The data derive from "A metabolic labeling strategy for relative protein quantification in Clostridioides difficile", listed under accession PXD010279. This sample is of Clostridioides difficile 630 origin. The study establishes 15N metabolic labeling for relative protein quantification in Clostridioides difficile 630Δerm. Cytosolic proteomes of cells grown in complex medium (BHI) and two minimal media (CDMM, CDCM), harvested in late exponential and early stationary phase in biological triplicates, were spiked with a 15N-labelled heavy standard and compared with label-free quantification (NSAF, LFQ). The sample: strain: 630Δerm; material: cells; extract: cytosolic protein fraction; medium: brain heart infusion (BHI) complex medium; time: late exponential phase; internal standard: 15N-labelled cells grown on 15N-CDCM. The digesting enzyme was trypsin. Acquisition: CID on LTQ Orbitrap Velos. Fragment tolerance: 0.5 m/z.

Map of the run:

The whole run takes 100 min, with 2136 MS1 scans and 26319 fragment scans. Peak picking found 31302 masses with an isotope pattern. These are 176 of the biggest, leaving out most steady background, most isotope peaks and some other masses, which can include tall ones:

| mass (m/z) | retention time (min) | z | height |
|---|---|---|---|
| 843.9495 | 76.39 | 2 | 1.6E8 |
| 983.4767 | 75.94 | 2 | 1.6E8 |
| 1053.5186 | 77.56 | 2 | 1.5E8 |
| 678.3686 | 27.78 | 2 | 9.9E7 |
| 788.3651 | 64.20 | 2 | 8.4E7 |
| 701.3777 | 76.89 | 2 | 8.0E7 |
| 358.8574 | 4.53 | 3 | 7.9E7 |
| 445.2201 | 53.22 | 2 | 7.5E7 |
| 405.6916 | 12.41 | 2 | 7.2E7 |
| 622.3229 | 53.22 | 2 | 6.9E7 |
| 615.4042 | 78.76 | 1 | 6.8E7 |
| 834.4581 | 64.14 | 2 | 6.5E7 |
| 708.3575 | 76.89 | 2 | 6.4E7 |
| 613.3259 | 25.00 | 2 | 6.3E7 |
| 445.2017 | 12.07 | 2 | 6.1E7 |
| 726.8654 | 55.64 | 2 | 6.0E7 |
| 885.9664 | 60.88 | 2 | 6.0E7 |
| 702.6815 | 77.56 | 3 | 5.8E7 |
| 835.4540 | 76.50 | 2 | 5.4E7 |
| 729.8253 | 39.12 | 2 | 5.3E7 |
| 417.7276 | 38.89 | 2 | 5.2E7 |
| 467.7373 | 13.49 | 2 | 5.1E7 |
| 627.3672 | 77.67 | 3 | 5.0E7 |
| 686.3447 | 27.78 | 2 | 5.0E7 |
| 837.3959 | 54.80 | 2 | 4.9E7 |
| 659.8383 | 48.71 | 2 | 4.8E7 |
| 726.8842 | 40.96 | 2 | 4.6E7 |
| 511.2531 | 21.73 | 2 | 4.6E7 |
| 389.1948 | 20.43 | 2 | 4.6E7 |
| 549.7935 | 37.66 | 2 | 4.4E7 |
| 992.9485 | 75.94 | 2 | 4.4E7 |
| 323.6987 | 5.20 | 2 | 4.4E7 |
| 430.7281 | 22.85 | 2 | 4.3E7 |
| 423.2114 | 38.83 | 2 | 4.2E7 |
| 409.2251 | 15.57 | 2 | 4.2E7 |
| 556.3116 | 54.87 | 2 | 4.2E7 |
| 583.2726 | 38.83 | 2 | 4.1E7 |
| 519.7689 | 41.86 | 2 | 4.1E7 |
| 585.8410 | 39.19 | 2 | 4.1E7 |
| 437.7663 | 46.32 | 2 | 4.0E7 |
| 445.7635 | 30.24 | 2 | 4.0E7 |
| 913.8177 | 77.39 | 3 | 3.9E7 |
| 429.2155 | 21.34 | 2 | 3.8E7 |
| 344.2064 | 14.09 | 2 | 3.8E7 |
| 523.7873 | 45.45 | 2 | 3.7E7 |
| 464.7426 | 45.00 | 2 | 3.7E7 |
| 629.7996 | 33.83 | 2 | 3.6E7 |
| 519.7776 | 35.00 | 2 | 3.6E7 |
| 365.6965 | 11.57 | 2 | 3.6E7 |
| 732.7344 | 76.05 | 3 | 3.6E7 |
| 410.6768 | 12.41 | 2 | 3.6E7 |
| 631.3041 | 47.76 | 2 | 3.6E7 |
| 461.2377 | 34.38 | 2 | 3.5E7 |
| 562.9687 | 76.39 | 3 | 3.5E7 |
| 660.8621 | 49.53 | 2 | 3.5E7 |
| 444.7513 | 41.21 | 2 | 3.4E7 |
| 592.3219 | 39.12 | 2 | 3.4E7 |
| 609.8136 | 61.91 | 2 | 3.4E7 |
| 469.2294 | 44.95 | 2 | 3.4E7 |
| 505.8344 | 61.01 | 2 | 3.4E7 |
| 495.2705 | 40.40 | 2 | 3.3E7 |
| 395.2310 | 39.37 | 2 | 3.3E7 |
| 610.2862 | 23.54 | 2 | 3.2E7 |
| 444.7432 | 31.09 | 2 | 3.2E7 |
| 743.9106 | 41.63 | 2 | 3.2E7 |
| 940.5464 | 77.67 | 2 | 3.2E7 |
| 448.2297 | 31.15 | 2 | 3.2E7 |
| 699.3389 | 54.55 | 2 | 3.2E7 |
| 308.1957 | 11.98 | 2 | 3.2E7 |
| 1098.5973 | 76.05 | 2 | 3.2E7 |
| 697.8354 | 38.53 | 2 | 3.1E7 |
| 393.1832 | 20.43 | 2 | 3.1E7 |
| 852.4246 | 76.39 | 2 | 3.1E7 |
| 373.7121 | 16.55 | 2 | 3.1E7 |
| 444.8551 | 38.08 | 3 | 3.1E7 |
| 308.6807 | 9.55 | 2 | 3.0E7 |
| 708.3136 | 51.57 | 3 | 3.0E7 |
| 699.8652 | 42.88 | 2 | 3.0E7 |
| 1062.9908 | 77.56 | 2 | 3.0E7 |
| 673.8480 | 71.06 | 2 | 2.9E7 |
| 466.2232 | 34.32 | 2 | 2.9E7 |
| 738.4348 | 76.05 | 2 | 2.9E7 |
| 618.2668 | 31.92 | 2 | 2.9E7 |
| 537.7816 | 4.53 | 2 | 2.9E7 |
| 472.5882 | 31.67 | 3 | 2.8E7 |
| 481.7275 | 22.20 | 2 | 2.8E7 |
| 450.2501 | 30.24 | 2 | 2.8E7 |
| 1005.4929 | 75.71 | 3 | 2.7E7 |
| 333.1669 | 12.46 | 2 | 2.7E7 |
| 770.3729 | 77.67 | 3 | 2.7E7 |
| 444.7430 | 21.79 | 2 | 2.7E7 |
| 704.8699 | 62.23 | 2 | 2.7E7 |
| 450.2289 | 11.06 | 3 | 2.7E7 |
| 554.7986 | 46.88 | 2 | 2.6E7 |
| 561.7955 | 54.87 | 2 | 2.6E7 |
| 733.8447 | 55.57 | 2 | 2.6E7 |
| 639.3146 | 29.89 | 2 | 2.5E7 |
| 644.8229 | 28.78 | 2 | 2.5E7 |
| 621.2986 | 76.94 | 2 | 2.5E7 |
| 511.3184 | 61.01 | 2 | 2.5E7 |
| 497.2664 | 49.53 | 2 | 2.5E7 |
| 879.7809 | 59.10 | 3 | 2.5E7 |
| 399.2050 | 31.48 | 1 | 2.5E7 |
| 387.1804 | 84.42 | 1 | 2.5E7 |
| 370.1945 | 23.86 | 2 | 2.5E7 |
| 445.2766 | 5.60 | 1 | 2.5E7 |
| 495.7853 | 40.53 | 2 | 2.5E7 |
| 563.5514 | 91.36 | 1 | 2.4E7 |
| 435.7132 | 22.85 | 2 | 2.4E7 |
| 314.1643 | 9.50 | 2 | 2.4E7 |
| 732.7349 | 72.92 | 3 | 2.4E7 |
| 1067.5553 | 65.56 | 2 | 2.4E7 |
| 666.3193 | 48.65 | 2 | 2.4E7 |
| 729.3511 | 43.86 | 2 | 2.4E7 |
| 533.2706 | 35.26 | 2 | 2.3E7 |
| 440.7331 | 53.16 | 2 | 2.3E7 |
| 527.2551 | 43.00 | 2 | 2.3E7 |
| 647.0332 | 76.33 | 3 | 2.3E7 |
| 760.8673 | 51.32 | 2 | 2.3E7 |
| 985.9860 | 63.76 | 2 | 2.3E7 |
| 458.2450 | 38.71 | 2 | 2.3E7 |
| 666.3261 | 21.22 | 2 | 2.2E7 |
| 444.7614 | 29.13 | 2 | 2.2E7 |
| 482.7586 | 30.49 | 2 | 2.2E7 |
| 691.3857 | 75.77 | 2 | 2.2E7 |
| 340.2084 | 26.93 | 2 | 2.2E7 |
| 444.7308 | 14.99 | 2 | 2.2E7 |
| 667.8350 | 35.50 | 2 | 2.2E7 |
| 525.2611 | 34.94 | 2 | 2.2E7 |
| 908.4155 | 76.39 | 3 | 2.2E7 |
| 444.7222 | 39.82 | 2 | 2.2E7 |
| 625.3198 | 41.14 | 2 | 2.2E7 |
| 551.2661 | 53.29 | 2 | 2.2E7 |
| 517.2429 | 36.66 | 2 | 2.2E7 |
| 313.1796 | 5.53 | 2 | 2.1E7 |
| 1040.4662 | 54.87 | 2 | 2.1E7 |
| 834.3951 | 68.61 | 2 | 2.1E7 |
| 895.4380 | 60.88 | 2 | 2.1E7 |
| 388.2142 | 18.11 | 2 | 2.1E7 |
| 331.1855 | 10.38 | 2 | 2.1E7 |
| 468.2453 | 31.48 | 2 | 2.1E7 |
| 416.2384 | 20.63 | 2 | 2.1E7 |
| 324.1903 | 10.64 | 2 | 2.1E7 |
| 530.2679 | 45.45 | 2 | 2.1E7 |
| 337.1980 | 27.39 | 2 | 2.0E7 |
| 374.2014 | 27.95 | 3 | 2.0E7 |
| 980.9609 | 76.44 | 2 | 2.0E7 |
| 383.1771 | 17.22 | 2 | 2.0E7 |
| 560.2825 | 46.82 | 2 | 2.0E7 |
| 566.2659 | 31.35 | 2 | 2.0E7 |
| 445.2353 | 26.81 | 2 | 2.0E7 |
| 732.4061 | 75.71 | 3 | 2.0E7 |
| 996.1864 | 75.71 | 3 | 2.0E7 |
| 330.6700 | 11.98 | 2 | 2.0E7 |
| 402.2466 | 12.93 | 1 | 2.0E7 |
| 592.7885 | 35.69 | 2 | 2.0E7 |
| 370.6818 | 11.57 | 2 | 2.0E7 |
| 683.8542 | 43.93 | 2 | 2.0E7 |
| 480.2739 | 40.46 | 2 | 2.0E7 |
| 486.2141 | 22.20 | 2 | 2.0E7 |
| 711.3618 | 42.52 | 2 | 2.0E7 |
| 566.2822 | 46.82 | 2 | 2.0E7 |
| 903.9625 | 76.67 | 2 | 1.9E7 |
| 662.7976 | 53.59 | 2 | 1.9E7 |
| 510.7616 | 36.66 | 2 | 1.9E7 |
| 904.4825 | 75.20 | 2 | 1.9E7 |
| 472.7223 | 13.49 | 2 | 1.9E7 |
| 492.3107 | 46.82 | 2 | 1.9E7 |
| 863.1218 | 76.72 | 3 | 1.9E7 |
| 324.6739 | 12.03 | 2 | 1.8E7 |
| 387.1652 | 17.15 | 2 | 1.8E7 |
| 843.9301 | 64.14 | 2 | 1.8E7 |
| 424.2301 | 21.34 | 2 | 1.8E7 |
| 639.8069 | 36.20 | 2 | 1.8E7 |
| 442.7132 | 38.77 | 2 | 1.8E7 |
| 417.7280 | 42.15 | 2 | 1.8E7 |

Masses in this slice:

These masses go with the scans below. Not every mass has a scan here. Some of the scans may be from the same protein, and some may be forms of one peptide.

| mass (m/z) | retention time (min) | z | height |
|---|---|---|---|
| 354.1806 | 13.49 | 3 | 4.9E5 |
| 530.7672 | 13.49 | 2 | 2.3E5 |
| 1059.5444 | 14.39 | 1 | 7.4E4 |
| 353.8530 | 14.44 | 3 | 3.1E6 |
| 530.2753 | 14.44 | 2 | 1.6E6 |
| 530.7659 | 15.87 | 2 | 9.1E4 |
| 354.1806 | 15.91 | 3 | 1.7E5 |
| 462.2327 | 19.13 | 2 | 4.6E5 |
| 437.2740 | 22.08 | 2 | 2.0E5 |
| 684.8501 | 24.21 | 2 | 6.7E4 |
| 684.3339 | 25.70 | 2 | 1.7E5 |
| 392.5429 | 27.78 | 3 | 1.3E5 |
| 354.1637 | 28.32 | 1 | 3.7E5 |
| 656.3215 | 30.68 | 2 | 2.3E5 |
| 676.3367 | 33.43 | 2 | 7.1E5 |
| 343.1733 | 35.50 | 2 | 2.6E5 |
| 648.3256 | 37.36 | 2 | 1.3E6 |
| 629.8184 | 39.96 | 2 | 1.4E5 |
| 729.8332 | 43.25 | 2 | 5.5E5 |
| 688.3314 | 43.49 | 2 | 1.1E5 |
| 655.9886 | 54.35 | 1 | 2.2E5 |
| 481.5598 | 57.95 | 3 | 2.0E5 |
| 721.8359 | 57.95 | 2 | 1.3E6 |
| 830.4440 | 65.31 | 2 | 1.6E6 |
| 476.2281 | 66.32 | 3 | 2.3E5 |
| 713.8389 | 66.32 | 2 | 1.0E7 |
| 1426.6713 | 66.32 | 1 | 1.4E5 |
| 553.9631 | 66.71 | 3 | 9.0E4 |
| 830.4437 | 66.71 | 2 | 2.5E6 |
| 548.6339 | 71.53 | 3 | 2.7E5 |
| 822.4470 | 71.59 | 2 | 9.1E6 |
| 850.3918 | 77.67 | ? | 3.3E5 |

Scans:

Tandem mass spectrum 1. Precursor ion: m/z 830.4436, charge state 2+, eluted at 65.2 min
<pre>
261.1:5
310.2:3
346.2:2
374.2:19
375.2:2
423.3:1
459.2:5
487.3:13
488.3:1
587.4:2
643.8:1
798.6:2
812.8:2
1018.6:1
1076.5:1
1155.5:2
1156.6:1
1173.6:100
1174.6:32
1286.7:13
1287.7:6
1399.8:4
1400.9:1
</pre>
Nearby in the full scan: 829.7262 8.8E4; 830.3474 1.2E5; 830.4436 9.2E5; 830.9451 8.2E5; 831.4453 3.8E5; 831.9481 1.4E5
Peak labels: y10+ at 1173.6, y11+ +I at 1286.7, y12+ +L at 1399.8, b2+ +M[Oxidation]L at 261.1, b3+ +L at 374.2, b4+ +I at 487.3, a3+ at 346.2, a4+ at 459.2, b3+ M+1 at 375.2, b4+ M+1 at 488.3, y10+ M+1 at 1174.6, y11+ M+1 at 1287.7, y12+ M+1 at 1400.9
Plausible peptides:
* M[Oxidation]LLIPTNEELMIAR - 0.90
Protein: Acetate kinase (ackA, Q18B36)

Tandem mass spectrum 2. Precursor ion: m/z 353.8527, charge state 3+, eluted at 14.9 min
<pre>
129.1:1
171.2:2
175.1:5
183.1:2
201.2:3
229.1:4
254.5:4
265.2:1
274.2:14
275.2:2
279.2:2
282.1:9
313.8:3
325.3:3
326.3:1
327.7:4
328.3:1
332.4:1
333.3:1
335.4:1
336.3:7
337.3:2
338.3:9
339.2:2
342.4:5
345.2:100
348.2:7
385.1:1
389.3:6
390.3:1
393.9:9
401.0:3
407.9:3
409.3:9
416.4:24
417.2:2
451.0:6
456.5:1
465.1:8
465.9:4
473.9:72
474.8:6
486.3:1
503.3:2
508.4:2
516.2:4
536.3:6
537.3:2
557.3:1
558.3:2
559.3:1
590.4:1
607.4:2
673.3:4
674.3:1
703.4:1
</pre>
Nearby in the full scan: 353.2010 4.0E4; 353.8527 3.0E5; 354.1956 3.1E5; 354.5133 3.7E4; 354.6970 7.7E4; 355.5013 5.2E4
Peak labels: y1+ +R at 175.1, y2+ +V at 274.2, y3+ +D at 389.3, y7++ at 416.4, y8++ +D at 473.9, b2+ +LD at 229.1, b6++ at 336.3, b7++ +D at 393.9, a2+ at 201.2, y3+ M+1 at 390.3
Plausible peptides:
* LDKEANDVR - 0.99
Protein: Acetate kinase (ackA, Q18B36)

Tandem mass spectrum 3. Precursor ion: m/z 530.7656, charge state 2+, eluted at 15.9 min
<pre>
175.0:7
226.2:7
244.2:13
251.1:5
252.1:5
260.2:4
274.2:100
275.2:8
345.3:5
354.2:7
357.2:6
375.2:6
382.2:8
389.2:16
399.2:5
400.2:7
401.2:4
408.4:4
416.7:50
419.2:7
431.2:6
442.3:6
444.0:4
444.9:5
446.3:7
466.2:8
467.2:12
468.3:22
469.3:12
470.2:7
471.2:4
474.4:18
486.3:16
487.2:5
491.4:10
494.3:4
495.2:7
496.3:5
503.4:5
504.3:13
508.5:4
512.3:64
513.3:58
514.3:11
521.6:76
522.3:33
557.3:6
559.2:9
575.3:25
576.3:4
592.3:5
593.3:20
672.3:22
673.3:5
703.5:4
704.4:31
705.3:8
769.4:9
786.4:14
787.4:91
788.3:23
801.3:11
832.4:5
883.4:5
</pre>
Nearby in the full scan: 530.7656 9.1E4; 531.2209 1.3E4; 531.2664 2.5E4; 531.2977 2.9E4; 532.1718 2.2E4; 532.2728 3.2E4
Against scan 2, the neutral mass is about 0.98 Da heavier. The peaks in common include that scan's y1+, y2+, y3+, y7++ and y8++.
Peak labels: y1+ +R at 175.0, y2+ +V at 274.2, y3+ +D at 389.2, y4+ +N[Deamidated] at 504.3, y5+ +A at 575.3, y6+ +E at 704.4, y7+ +K at 832.4, y7++ at 416.7, y8++ +D at 474.4, b3+ +LDK at 357.2, b4+ +E at 486.3, b6+ +AN[Deamidated] at 672.3, b7+ +D at 787.4, b4-H2O+ at 468.3, b7-H2O+ at 769.4, prec-H2O++ at 521.6, y5+ M+1 at 576.3, b6+ M+1 at 673.3, y6+ M+1 at 705.3, b7+ M+1 at 788.3
Plausible peptides:
* LDKEAN[Deamidated]DVR - 0.99
Protein: Acetate kinase (ackA, Q18B36)

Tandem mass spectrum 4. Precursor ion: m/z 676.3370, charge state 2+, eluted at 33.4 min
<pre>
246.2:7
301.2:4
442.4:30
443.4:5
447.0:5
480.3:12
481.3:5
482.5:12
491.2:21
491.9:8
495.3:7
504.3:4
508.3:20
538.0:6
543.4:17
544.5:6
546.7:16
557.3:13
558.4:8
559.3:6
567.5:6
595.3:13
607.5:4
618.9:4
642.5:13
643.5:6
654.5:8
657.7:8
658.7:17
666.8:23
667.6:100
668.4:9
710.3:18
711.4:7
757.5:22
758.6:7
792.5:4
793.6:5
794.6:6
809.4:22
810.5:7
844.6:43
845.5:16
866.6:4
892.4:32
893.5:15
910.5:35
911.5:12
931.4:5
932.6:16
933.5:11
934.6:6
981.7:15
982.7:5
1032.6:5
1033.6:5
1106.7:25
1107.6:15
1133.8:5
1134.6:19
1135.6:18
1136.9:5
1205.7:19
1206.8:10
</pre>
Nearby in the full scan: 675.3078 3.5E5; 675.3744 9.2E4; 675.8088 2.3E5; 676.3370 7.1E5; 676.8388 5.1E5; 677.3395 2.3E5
Peak labels: y2+ +VK at 246.2, y4+ +PV at 442.4, y5+ +T at 543.4, y6+ +V at 642.5, y7+ +D at 757.5, y8+ +S at 844.6, y9+ +H at 981.7, b4+ at 508.3, b5+ +S at 595.3, b6+ +D at 710.3, b7+ +V at 809.4, b8+ +T at 910.5, b10+ +PV at 1106.7, b11+ +V at 1205.7, y9-H2O++ at 482.5, b4-NH3+ at 491.2, b7-NH3+ at 792.5, b8-H2O+ at 892.4, a4+ at 480.3, prec-H2O++ at 667.6, y4+ M+1 at 443.4, y5+ M+1 at 544.5, y6+ M+1 at 643.5, b6+ M+1 at 711.4, y7+ M+1 at 758.6, b7+ M+1 at 810.5, y8+ M+1 at 845.5, b8-H2O+ M+1 at 893.5, b8+ M+1 at 911.5, y9+ M+1 at 982.7, b10+ M+1 at 1107.6, b11+ M+1 at 1206.8
Plausible peptides:
* [Gln->pyro-Glu]-QMQHSDVTPVVK - 0.99
Protein: Ferredoxin (CD630_02950, Q18D37)

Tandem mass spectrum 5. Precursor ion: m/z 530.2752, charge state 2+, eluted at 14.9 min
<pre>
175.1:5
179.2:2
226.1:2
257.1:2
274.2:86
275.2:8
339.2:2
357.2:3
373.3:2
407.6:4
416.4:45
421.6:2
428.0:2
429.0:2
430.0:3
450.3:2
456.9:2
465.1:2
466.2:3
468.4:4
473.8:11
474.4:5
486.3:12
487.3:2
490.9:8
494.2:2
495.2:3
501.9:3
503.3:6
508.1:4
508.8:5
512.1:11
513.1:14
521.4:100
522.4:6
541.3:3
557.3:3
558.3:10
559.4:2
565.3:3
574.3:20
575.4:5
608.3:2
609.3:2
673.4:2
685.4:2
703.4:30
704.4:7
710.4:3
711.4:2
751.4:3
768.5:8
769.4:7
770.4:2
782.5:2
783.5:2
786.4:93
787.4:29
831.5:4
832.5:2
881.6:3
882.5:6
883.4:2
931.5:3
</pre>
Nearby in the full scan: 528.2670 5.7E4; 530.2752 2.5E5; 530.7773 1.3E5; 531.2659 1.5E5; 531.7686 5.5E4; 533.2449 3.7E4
The same neutral mass as scan 2, at another charge and at about the same time. The peaks in common include that scan's y1+, y2+, y7++ and y8++.
Peak labels: y1+ +R at 175.1, y2+ +V at 274.2, y4+ +ND at 503.3, y5+ +A at 574.3, y6+ +E at 703.4, y7+ +K at 831.5, y7++ at 416.4, y8++ +D at 473.8, b3+ +LDK at 357.2, b4+ +E at 486.3, b7+ +AND at 786.4, y2-NH3+ at 257.1, b3-H2O+ at 339.2, b4-H2O+ at 468.4, b7-H2O+ at 768.5, prec-H2O++ at 521.4, b4+ M+1 at 487.3, y5+ M+1 at 575.4, y6+ M+1 at 704.4, b7+ M+1 at 787.4, y7+ M+1 at 832.5
Plausible peptides:
* LDKEANDVR - 0.99
Protein: Acetate kinase (ackA, Q18B36)

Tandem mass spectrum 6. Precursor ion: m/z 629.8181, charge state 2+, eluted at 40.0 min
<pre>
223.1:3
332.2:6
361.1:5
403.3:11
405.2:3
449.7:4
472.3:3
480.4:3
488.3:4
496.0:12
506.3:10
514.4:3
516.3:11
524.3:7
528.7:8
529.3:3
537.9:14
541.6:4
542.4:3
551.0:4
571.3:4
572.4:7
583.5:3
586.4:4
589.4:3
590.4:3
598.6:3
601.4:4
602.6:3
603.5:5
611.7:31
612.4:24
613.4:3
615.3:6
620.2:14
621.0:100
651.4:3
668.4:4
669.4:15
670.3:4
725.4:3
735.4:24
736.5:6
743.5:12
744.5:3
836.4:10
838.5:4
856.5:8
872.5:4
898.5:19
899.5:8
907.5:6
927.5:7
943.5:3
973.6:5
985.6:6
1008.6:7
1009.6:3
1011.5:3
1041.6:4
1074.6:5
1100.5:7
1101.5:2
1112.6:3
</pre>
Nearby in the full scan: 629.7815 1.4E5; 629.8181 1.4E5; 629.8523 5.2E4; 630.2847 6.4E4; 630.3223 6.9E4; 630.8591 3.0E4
Peak labels: y7+ at 735.4, y8+ +T at 836.4, y9+ +A at 907.5, y10+ +T at 1008.6, b5+ at 524.3, b11+ at 1112.6, y10-H2O++ at 496.0, b4-H2O+ at 405.2, b5-H2O+ at 506.3, a2+ at 223.1, prec-H2O++ at 621.0, y7+ M+1 at 736.5, y10+ M+1 at 1009.6
Plausible peptides:
* SYTATPGFISSK - 0.99
Protein: Flagellar motor switch protein FliM (fliM, Q18D13)

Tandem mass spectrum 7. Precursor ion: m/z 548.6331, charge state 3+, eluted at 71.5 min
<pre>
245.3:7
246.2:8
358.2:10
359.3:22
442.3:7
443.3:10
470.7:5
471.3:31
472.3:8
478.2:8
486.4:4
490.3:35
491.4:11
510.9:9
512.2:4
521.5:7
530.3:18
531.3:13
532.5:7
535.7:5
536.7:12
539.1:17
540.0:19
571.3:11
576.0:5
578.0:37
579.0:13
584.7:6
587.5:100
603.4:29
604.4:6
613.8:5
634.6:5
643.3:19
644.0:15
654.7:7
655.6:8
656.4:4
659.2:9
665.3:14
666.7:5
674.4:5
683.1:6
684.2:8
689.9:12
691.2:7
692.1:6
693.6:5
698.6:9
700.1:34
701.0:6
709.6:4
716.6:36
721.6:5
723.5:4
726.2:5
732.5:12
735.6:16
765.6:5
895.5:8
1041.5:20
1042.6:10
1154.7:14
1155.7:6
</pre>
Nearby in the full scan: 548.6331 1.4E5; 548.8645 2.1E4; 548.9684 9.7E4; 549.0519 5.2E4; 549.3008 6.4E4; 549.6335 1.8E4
Relative to scan 1, this peptide measures about 16.00 Da lighter. Moved by the same mass: that scan's b2+ to 245.3, b3+ to 358.2, b4+ to 471.3.
Peak labels: y2+ +AR at 246.2, y3+ +I at 359.3, y4+ +M at 490.3, y5+ +L at 603.4, y6+ +E at 732.5, y9++ +TNE at 539.1, y10++ +P at 587.5, y11++ +I at 644.0, b2+ +ML at 245.3, b3+ +L at 358.2, b4+ +I at 471.3, b9+ at 1041.5, b9++ at 521.5, b10+ +L at 1154.7, b10++ at 578.0, b12++ +MI at 700.1, b13++ +A at 735.6, b8-NH3+ at 895.5, a4+ at 443.3, y4+ M+1 at 491.4, y5+ M+1 at 604.4, b9+ M+1 at 1042.6, b10+ M+1 at 1155.7
Plausible peptides:
* MLLIPTNEELMIAR - 0.99
Protein: Acetate kinase (ackA, Q18B36)

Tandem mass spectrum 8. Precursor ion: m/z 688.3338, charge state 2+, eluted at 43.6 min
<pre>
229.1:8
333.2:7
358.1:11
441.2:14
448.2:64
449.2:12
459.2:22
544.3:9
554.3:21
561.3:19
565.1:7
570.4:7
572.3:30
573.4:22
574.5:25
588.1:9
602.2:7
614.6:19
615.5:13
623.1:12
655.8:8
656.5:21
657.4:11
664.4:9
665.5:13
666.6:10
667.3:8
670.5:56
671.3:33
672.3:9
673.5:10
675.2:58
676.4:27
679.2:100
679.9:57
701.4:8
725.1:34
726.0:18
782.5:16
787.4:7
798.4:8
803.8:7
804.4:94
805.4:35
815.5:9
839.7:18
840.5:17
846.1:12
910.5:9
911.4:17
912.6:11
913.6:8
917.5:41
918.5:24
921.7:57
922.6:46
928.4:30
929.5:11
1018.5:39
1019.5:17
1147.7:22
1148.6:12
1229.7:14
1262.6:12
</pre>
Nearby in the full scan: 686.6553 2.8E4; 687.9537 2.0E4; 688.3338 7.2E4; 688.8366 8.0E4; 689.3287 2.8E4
Peak labels: y3+ +GEK at 333.2, y4+ +N[Deamidated] at 448.2, y5+ +L at 561.3, y6+ +N at 675.2, y7+ +E at 804.4, y8+ +L at 917.5, y9+ +T at 1018.5, y10+ +E at 1147.7, y10++ at 574.5, y11+ +D at 1262.6, b2+ +ID at 229.1, b3+ +E at 358.1, b4+ +T at 459.2, b5+ +L at 572.3, b6+ +E at 701.4, b7+ +N at 815.5, b8+ +L at 928.4, b11+ +N[Deamidated]GE at 1229.7, b4-H2O+ at 441.2, b5-H2O+ at 554.3, b7-NH3+ at 798.4, b8-H2O+ at 910.5, b8-NH3+ at 911.4, a5+ at 544.3, prec-H2O++ at 679.2, y4+ M+1 at 449.2, y6+ M+1 at 676.4, y7+ M+1 at 805.4, b8-NH3+ M+1 at 912.6, y8+ M+1 at 918.5, b8+ M+1 at 929.5, y9+ M+1 at 1019.5, y10+ M+1 at 1148.6
Plausible peptides:
* IDETLENLN[Deamidated]GEK - 0.98
Protein: Global transcriptional regulator CodY (codY, Q18BE1)

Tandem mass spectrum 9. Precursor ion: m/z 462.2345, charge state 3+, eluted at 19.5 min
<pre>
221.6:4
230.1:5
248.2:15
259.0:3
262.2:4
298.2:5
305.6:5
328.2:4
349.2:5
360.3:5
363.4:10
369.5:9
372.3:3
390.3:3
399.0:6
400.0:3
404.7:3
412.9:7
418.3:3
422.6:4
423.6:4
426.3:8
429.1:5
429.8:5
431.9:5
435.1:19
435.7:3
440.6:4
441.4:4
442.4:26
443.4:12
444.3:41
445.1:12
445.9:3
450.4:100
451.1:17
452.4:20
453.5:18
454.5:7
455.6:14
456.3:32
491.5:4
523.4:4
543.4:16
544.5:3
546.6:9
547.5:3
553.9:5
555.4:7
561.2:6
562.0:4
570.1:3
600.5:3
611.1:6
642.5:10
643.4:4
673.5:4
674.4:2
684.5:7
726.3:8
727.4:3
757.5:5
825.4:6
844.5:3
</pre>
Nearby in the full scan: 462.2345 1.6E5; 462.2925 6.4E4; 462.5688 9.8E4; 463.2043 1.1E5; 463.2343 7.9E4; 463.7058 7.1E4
Against scan 4, this peptide measures about 33.02 Da heavier. Recurring here: scan 4's y4+, y5+, y6+, y7+ and y8+.
Peak labels: y4+ at 442.4, y5+ +T at 543.4, y6+ +V at 642.5, y7+ +D at 757.5, y8+ +S at 844.5, y10++ +QH at 555.4, b6-NH3+ at 726.3, b6-H2O++ at 363.4, a2+ at 248.2, prec-H2O+++ at 456.3, y5+ M+1 at 544.5, y6+ M+1 at 643.4, b6-NH3+ M+1 at 727.4
Plausible peptides:
* QM[Oxidation]QHSDVTPVVK - 0.99
Protein: Ferredoxin (CD630_02950, Q18D37)

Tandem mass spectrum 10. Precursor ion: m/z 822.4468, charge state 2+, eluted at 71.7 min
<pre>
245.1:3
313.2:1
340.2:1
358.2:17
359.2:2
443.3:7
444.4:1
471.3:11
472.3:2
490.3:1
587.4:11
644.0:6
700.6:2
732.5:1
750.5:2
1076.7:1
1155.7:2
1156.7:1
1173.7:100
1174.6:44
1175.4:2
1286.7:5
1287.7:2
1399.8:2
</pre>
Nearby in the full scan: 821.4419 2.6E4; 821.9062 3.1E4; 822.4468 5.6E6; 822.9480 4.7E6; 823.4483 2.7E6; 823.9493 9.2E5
Same neutral mass as scan 7, in a different charge state and at about the same time. The peaks in common include scan 7's b2+, b3+, b4+, y4+, y6+, y10++ and y11++.
Peak labels: y4+ at 490.3, y6+ +EL at 732.5, y10+ at 1173.7, y10++ at 587.4, y11+ +I at 1286.7, y11++ at 644.0, b2+ +ML at 245.1, b3+ +L at 358.2, b4+ +I at 471.3, b3-H2O+ at 340.2, a4+ at 443.3, y10+ M+1 at 1174.6, y11+ M+1 at 1287.7
Plausible peptides:
* MLLIPTNEELMIAR - 0.99
Protein: Acetate kinase (ackA, Q18B36)

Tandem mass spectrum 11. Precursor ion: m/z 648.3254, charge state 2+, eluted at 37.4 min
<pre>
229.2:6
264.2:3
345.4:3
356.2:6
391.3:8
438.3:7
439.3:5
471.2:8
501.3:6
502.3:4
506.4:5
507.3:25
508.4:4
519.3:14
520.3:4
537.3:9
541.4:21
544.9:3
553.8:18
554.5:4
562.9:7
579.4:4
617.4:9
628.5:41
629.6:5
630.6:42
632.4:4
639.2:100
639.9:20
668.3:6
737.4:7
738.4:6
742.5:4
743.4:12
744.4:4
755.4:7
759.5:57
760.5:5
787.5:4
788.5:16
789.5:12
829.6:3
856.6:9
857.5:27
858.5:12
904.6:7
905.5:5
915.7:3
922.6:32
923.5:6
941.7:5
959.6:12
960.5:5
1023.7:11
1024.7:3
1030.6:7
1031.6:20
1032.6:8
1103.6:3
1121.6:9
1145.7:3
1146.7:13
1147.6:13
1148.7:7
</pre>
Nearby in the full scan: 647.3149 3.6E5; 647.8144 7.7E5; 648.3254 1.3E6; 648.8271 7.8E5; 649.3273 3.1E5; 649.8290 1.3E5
Peak labels: y3+ +AVR at 345.4, y5+ +PV at 541.4, y6+ +S at 628.5, y7+ +M at 759.5, y8+ +Y at 922.6, y9+ +T at 1023.7, y10++ +T at 562.9, b5+ at 537.3, b6+ +M at 668.3, b7+ +S at 755.4, b11+ at 1121.6, y7-NH3+ at 742.5, y8-H2O+ at 904.6, b4-H2O+ at 356.2, b5-H2O+ at 519.3, b7-H2O+ at 737.4, b11-H2O+ at 1103.6, prec-H2O++ at 639.2, y6+ M+1 at 629.6, y7+ M+1 at 760.5, y9+ M+1 at 1024.7
Plausible peptides:
* GNTTYMSPVAVR - 0.99
Protein: Ferredoxin (CD630_02950, Q18D37)

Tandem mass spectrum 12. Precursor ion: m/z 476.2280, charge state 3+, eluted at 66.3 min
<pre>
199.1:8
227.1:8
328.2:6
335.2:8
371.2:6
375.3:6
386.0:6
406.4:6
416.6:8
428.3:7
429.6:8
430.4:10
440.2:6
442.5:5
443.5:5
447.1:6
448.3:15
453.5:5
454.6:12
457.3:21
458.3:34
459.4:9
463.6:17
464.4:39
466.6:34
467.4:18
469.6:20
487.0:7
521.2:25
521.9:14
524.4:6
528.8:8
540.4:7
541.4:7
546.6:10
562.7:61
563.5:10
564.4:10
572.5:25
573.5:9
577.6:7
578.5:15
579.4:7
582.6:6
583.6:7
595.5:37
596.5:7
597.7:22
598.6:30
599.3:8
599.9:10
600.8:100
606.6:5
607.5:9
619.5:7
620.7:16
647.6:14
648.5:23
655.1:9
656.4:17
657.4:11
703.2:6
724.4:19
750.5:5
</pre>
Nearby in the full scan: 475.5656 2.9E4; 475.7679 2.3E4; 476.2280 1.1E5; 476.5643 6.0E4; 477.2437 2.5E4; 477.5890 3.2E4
Peak labels: y3+ +GMK at 335.2, y4+ +L at 448.3, y5+ +F at 595.5, y6+ +E at 724.4, y7++ +M at 428.3, y9++ +SN at 528.8, b4+ at 371.2, b5+ +S at 458.3, b5-H2O+ at 440.2, b5+ M+1 at 459.4, y5+ M+1 at 596.5
Plausible peptides:
* ADIASNMEFLGMK - 0.99
Protein: Acetate kinase (ackA, Q18B36)

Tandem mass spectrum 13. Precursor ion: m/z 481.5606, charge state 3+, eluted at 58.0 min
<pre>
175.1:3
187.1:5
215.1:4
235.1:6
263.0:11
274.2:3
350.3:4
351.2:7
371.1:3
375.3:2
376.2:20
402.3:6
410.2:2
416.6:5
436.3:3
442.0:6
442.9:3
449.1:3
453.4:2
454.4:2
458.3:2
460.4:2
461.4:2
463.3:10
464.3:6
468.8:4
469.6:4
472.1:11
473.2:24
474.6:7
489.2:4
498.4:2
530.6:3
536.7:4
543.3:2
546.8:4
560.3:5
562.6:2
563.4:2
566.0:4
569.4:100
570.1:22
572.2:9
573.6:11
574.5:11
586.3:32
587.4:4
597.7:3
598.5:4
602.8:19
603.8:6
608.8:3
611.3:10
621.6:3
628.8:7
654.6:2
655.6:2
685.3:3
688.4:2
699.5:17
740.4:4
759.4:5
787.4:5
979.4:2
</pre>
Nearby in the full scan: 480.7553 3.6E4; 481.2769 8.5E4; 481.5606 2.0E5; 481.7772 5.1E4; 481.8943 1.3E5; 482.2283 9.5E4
Against scan 12, this peptide measures about 16.00 Da heavier. Shared peaks include scan 12's b4+ and b5+. Moved by the same mass, divided by the ion's charge: scan 12's y3+ to 351.2, y5+ to 611.3, y6+ to 740.4, y7++ to 436.3, y9++ to 536.7.
Peak labels: y3+ +GM[Oxidation]K at 351.2, y5+ +FL at 611.3, y6+ +E at 740.4, y7++ +M at 436.3, y9++ +SN at 536.7, y11++ +IA at 628.8, b2+ +AD at 187.1, b4+ +IA at 371.1, b5+ +S at 458.3, b9+ at 979.4, b6+ or y10++ at 572.2
Plausible peptides:
* ADIASNMEFLGM[Oxidation]K - 0.90
Protein: Acetate kinase (ackA, Q18B36)

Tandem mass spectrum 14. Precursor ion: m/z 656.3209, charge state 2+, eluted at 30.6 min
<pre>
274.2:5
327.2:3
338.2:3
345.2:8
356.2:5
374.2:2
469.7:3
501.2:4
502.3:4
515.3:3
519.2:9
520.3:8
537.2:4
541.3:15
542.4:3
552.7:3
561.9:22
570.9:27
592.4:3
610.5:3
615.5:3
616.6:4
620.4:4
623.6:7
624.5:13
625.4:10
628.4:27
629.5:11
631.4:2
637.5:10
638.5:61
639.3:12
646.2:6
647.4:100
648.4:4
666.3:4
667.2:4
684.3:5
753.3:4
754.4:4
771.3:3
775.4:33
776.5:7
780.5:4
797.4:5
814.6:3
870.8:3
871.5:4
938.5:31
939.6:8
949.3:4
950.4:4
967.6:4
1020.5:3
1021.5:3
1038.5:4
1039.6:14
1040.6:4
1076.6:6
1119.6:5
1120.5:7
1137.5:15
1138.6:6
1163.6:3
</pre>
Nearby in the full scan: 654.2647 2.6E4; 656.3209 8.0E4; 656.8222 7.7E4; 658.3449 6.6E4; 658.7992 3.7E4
Relative to scan 11, the neutral mass is about 15.99 Da heavier. Shared peaks include scan 11's b5+, y3+, y5+ and y6+. Shifted by that mass: scan 11's b6+ to 684.3, b7+ to 771.3, b11+ to 1137.5, y7+ to 775.4, y8+ to 938.5.
Peak labels: y2+ +VR at 274.2, y3+ +A at 345.2, y5+ +PV at 541.3, y6+ +S at 628.4, y7+ +M[Oxidation] at 775.4, y8+ +Y at 938.5, y8++ at 469.7, y9+ +T at 1039.6, y10++ +T at 570.9, b4+ at 374.2, b5+ +Y at 537.2, b6+ +M[Oxidation] at 684.3, b7+ +S at 771.3, b9+ +PV at 967.6, b10+ +A at 1038.5, b11+ +V at 1137.5, y3-H2O+ at 327.2, y10-H2O++ at 561.9, b4-H2O+ at 356.2, b5-H2O+ at 519.2, b6-H2O+ at 666.3, b6-NH3+ at 667.2, b7-H2O+ at 753.3, b10-H2O+ at 1020.5, b11-NH3+ at 1120.5, prec-H2O++ at 647.4, y5+ M+1 at 542.4, y6+ M+1 at 629.5, y7+ M+1 at 776.5, y8+ M+1 at 939.6, y9+ M+1 at 1040.6, b11+ M+1 at 1138.6
Plausible peptides:
* GNTTYM[Oxidation]SPVAVR - 0.99
Protein: Ferredoxin (CD630_02950, Q18D37)

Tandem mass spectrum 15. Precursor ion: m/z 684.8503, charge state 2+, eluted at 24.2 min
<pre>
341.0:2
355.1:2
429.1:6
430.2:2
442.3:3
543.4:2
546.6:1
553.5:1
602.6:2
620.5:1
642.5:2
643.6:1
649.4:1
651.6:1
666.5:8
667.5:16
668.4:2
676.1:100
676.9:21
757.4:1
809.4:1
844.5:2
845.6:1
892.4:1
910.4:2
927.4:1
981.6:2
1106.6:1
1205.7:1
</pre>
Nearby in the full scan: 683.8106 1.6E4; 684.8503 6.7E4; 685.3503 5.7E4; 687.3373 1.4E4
Compared with scan 9, the neutral mass is about 16.00 Da lighter. The peaks in common include that scan's y4+, y6+ and y8+.
Peak labels: y4+ at 442.3, y6+ +VT at 642.5, y8+ +SD at 844.5, y9+ +H at 981.6, b8+ at 927.4, prec-H2O++ at 676.1, y6+ M+1 at 643.6, y8+ M+1 at 845.6
Plausible peptides:
* QMQHSDVTPVVK - 0.99
Protein: Ferredoxin (CD630_02950, Q18D37)

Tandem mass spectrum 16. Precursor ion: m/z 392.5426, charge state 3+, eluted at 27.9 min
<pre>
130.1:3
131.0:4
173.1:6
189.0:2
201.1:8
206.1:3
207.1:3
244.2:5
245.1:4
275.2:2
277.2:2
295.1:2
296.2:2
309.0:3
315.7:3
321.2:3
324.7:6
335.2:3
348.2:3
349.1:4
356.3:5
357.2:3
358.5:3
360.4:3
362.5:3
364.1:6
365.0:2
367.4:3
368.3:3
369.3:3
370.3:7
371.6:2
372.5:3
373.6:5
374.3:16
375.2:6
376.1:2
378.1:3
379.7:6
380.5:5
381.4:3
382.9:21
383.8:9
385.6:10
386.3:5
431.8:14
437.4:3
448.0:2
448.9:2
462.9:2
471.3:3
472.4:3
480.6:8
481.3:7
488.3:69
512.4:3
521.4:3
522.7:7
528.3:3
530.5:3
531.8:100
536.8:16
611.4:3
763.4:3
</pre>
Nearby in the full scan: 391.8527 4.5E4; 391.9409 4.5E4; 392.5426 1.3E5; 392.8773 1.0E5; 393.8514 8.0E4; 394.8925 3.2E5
Peak labels: y2+ +KK at 275.2, y6+ at 763.4, y7++ +V at 431.8, y8++ +I at 488.3, y9++ +S at 531.8, b2+ +IS at 201.1, b5+ +IVD at 528.3
Plausible peptides:
* ISIVDEDEKK - 0.99
Protein: Small ribosomal subunit biogenesis GTPase RsgA (cpgA, A0A069AJS8)

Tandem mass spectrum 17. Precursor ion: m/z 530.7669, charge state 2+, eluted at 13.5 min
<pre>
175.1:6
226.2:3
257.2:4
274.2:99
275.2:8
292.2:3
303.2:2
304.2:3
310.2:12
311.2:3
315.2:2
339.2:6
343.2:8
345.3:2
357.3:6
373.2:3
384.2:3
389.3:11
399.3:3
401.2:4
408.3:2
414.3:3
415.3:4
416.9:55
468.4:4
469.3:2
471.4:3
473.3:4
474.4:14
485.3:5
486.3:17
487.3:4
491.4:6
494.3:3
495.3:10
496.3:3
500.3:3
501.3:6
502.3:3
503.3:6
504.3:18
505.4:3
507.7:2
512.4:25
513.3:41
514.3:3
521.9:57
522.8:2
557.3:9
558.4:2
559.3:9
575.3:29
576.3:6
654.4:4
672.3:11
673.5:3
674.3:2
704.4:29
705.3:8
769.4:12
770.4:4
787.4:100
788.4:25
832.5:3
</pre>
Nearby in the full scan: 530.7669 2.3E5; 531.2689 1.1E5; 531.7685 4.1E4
The same precursor as scan 3, but 2 min earlier. Recurring here: that scan's y2+, y3+, y4+, y5+, y6+, y7+, y7++ and y8++.
Peak labels: y1+ +R at 175.1, y2+ +V at 274.2, y3+ +D at 389.3, y4+ +N[Deamidated] at 504.3, y5+ +A at 575.3, y6+ +E at 704.4, y7+ +K at 832.5, y7++ at 416.9, y8++ +D at 474.4, b3+ +LDK at 357.3, b4+ +E at 486.3, b5+ +A at 557.3, b6+ +N[Deamidated] at 672.3, b7+ +D at 787.4, y2-NH3+ at 257.2, b3-H2O+ at 339.2, b6-H2O+ at 654.4, b7-H2O+ at 769.4, prec-H2O++ at 521.9, y4+ M+1 at 505.4, y5+ M+1 at 576.3, b6+ M+1 at 673.5, y6+ M+1 at 705.3, b7+ M+1 at 788.4
Plausible peptides:
* LDKEAN[Deamidated]DVR - 0.98
Protein: Acetate kinase (ackA, Q18B36)

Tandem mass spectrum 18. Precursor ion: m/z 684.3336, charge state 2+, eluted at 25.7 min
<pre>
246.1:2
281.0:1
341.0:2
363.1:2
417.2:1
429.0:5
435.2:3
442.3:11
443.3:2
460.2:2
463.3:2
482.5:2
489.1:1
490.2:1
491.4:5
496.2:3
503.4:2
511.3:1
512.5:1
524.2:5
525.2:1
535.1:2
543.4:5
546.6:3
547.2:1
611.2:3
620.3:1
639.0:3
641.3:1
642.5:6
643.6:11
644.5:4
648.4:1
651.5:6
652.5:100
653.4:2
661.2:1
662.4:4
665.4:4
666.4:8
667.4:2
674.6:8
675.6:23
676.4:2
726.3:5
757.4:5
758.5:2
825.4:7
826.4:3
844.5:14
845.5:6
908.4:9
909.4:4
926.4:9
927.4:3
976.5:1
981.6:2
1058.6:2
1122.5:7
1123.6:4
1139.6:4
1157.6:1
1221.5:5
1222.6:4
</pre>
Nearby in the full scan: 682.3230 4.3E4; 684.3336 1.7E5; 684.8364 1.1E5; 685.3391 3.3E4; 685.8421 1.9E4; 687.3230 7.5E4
Compared with scan 4, the neutral mass is about 15.99 Da heavier. The peaks in common include scan 4's y2+, y4+, y5+, y6+, y7+, y8+ and y9+. Moved by the same mass: scan 4's b4+ to 524.2, b5+ to 611.2, b6+ to 726.3, b7+ to 825.4, b8+ to 926.4.
Peak labels: y2+ +VK at 246.1, y4+ +PV at 442.3, y5+ +T at 543.4, y6+ +V at 642.5, y7+ +D at 757.4, y8+ +S at 844.5, y9+ +H at 981.6, y9++ at 491.4, b4+ at 524.2, b5+ +S at 611.2, b6+ +D at 726.3, b7+ +V at 825.4, b8+ +T at 926.4, b10+ +PV at 1122.5, b11+ +V at 1221.5, b8-H2O+ at 908.4, a4+ at 496.2, prec-H2O++ at 675.6, y4+ M+1 at 443.3, b4+ M+1 at 525.2, y7+ M+1 at 758.5, b7+ M+1 at 826.4, y8+ M+1 at 845.5, b8+ M+1 at 927.4, b10+ M+1 at 1123.6, b11+ M+1 at 1222.6
Plausible peptides:
* [Gln->pyro-Glu]-QM[Oxidation]QHSDVTPVVK - 0.99
Protein: Ferredoxin (CD630_02950, Q18D37)

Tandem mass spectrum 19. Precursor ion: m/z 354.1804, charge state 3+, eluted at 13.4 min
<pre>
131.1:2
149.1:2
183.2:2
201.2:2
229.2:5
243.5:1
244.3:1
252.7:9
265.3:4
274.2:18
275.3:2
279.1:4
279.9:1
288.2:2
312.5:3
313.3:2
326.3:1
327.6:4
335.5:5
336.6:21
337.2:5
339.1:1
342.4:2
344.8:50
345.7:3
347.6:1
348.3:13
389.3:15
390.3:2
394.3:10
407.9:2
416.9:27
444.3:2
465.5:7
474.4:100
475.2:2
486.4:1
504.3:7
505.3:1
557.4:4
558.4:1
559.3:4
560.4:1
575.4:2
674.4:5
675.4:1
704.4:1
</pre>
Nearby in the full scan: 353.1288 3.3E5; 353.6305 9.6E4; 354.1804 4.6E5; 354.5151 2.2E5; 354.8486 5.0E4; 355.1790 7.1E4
The same neutral mass as scan 17, in a different charge state and at about the same time. Recurring here: scan 17's b5+, y2+, y3+, y4+, y7++ and y8++.
Peak labels: y2+ +VR at 274.2, y3+ +D at 389.3, y4+ +N[Deamidated] at 504.3, y4++ at 252.7, y7++ +KEA at 416.9, y8++ +D at 474.4, b2+ +LD at 229.2, b5+ +KEA at 557.4, b6++ +N[Deamidated] at 336.6, b7++ +D at 394.3, a2+ at 201.2, prec-H2O+++ at 348.3, y3+ M+1 at 390.3, y4+ M+1 at 505.3, b5+ M+1 at 558.4
Plausible peptides:
* LDKEAN[Deamidated]DVR - 0.98
Protein: Acetate kinase (ackA, Q18B36)

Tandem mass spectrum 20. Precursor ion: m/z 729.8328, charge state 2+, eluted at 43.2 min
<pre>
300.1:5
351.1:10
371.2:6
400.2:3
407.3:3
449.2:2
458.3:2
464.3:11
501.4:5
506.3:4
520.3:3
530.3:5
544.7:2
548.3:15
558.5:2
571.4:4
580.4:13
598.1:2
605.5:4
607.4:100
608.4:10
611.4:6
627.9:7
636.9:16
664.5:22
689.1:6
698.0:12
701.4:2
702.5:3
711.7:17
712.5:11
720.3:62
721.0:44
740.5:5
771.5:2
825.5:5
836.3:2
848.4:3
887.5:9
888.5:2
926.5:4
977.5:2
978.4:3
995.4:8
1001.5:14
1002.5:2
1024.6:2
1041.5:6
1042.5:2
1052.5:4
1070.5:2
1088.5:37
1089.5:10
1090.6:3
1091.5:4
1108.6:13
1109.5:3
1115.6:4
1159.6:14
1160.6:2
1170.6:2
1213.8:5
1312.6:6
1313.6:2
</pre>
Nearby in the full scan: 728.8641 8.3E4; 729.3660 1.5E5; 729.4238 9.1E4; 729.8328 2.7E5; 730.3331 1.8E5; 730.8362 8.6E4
Relative to scan 13, the neutral mass is about 15.99 Da heavier. Shared peaks include scan 13's b4+, b5+, y3+, y5+ and y6+. Moved by the same mass, divided by the ion's charge: that scan's b9+ to 995.4, y11++ to 636.9.
Peak labels: y3+ +GM[Oxidation]K at 351.1, y4+ +L at 464.3, y5+ +F at 611.4, y6+ +E at 740.5, y7+ +M[Oxidation] at 887.5, y8+ +N at 1001.5, y8++ at 501.4, y9+ +S at 1088.5, y10+ +A at 1159.6, y10++ at 580.4, y11++ +I at 636.9, b3+ +ADI at 300.1, b4+ +A at 371.2, b5+ +S at 458.3, b8+ +NM[Oxidation]E at 848.4, b9+ +F at 995.4, b10+ +L at 1108.6, b12+ +GM[Oxidation] at 1312.6, y9-H2O+ at 1070.5, b7-H2O+ at 701.4, b9-H2O+ at 977.5, b9-NH3+ at 978.4, b10-NH3+ at 1091.5, prec-H2O++ at 721.0, y7+ M+1 at 888.5, y8+ M+1 at 1002.5, y9+ M+1 at 1089.5, b10+ M+1 at 1109.5, y10+ M+1 at 1160.6, b12+ M+1 at 1313.6
Plausible peptides:
* ADIASNM[Oxidation]EFLGM[Oxidation]K - 0.99
Protein: Acetate kinase (ackA, Q18B36)

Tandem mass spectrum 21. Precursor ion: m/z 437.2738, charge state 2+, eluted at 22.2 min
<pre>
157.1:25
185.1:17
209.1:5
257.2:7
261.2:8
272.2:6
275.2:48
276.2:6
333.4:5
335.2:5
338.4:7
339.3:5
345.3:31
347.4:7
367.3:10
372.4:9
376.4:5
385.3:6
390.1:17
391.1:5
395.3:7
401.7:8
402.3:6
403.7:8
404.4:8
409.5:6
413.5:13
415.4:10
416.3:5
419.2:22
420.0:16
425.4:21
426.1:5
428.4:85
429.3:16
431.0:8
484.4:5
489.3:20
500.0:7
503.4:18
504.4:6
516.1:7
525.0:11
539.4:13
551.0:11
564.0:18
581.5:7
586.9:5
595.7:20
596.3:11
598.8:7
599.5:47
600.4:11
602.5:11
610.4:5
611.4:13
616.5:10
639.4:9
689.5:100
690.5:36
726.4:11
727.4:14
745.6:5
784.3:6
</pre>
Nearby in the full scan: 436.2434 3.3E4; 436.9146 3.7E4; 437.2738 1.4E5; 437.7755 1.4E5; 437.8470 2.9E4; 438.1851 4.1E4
Peak labels: y2+ +KK at 275.2, y3+ +D at 390.1, y4+ +V at 489.3, y5+ +I at 602.5, y6+ +S at 689.5, y6++ at 345.3, b2+ +AI at 185.1, b3+ +S at 272.2, b4+ +I at 385.3, b5+ +V at 484.4, b6+ +D at 599.5, b7+ +K at 727.4, y2-H2O+ at 257.2, b4-H2O+ at 367.3, b6-H2O+ at 581.5, a2+ at 157.1, prec-H2O++ at 428.4, y3+ M+1 at 391.1, b6+ M+1 at 600.4, y6+ M+1 at 690.5
Plausible peptides:
* AISIVDKK - 0.99
Protein: Ferredoxin (CD630_02950, Q18D37)

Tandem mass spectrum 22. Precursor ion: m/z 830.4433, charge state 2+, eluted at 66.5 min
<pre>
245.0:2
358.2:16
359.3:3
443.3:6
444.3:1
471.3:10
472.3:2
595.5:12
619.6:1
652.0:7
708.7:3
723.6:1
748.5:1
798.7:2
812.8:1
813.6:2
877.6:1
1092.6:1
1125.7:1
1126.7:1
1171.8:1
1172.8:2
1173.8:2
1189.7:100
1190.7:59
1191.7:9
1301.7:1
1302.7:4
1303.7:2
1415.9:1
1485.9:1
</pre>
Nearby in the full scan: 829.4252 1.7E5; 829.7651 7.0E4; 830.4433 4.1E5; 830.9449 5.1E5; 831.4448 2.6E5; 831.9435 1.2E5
Against scan 10, this peptide measures about 15.99 Da heavier. Recurring here: scan 10's b3+ and b4+. Moved by the same mass, divided by the ion's charge: scan 10's y6+ to 748.5, y10+ to 1189.7, y10++ to 595.5, y11+ to 1302.7, y11++ to 652.0.
Peak labels: y3+ +IAR at 359.3, y6+ +ELM[Oxidation] at 748.5, y10+ at 1189.7, y10++ at 595.5, y11+ +I at 1302.7, y11++ at 652.0, y12++ +L at 708.7, b3+ +MLL at 358.2, b4+ +I at 471.3, b11+ at 1301.7, b13+ +IA at 1485.9, a4+ at 443.3, b4+ M+1 at 472.3, y10+ M+1 at 1190.7, y11+ M+1 at 1303.7
Plausible peptides:
* MLLIPTNEELM[Oxidation]IAR - 0.99
Protein: Acetate kinase (ackA, Q18B36)

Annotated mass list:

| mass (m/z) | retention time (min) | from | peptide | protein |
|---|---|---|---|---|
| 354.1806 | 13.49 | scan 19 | LDKEAN[Deamidated]DVR | ackA |
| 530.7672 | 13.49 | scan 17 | LDKEAN[Deamidated]DVR | ackA |
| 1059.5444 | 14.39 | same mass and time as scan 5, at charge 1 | LDKEANDVR | ackA |
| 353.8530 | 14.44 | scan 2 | LDKEANDVR | ackA |
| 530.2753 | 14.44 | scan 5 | LDKEANDVR | ackA |
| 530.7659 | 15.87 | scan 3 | LDKEAN[Deamidated]DVR | ackA |
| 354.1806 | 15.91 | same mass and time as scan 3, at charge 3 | LDKEAN[Deamidated]DVR | ackA |
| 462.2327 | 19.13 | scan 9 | QM[Oxidation]QHSDVTPVVK | Ferredoxin (Q18D37) |
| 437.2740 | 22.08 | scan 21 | AISIVDKK | Ferredoxin (Q18D37) |
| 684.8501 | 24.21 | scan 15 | QMQHSDVTPVVK | Ferredoxin (Q18D37) |
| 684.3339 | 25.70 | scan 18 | [Gln->pyro-Glu]-QM[Oxidation]QHSDVTPVVK | Ferredoxin (Q18D37) |
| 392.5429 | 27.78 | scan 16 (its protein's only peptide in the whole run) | ISIVDEDEKK | cpgA (rests on one peptide) |
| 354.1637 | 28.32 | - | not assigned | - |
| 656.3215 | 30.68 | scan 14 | GNTTYM[Oxidation]SPVAVR | Ferredoxin (Q18D37) |
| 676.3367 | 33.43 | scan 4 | [Gln->pyro-Glu]-QMQHSDVTPVVK | Ferredoxin (Q18D37) |
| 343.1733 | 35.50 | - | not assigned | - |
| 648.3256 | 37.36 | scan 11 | GNTTYMSPVAVR | Ferredoxin (Q18D37) |
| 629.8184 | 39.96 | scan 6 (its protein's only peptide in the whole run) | SYTATPGFISSK | fliM (rests on one peptide) |
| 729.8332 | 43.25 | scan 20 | ADIASNM[Oxidation]EFLGM[Oxidation]K | ackA |
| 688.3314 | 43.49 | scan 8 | IDETLENLN[Deamidated]GEK | codY |
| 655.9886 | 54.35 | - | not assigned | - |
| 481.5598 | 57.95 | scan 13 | ADIASNMEFLGM[Oxidation]K | ackA |
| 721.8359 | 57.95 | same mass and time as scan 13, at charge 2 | ADIASNMEFLGM[Oxidation]K | ackA |
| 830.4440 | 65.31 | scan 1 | M[Oxidation]LLIPTNEELMIAR | ackA |
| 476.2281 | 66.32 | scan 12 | ADIASNMEFLGMK | ackA |
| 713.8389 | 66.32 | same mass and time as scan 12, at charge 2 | ADIASNMEFLGMK | ackA |
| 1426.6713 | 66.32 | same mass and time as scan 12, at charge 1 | ADIASNMEFLGMK | ackA |
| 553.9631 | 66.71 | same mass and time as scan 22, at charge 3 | MLLIPTNEELM[Oxidation]IAR | ackA |
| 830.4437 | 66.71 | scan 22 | MLLIPTNEELM[Oxidation]IAR | ackA |
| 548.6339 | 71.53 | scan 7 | MLLIPTNEELMIAR | ackA |
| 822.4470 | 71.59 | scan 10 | MLLIPTNEELMIAR | ackA |
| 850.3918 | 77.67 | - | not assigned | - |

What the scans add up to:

- Scans 1, 2, 3, 5, 7, 10, 12, 13, 17, 19, 20 and 22: 3 peptides of Acetate kinase (ackA, Q18B36). These scans cover residues 342-363 and 378-391 of its 398 residues.
- Scans 4, 9, 11, 14, 15, 18 and 21: 3 peptides of Ferredoxin (CD630_02950, Q18D37). These scans cover residues 53-64, 182-193 and 211-218 of its 357 residues.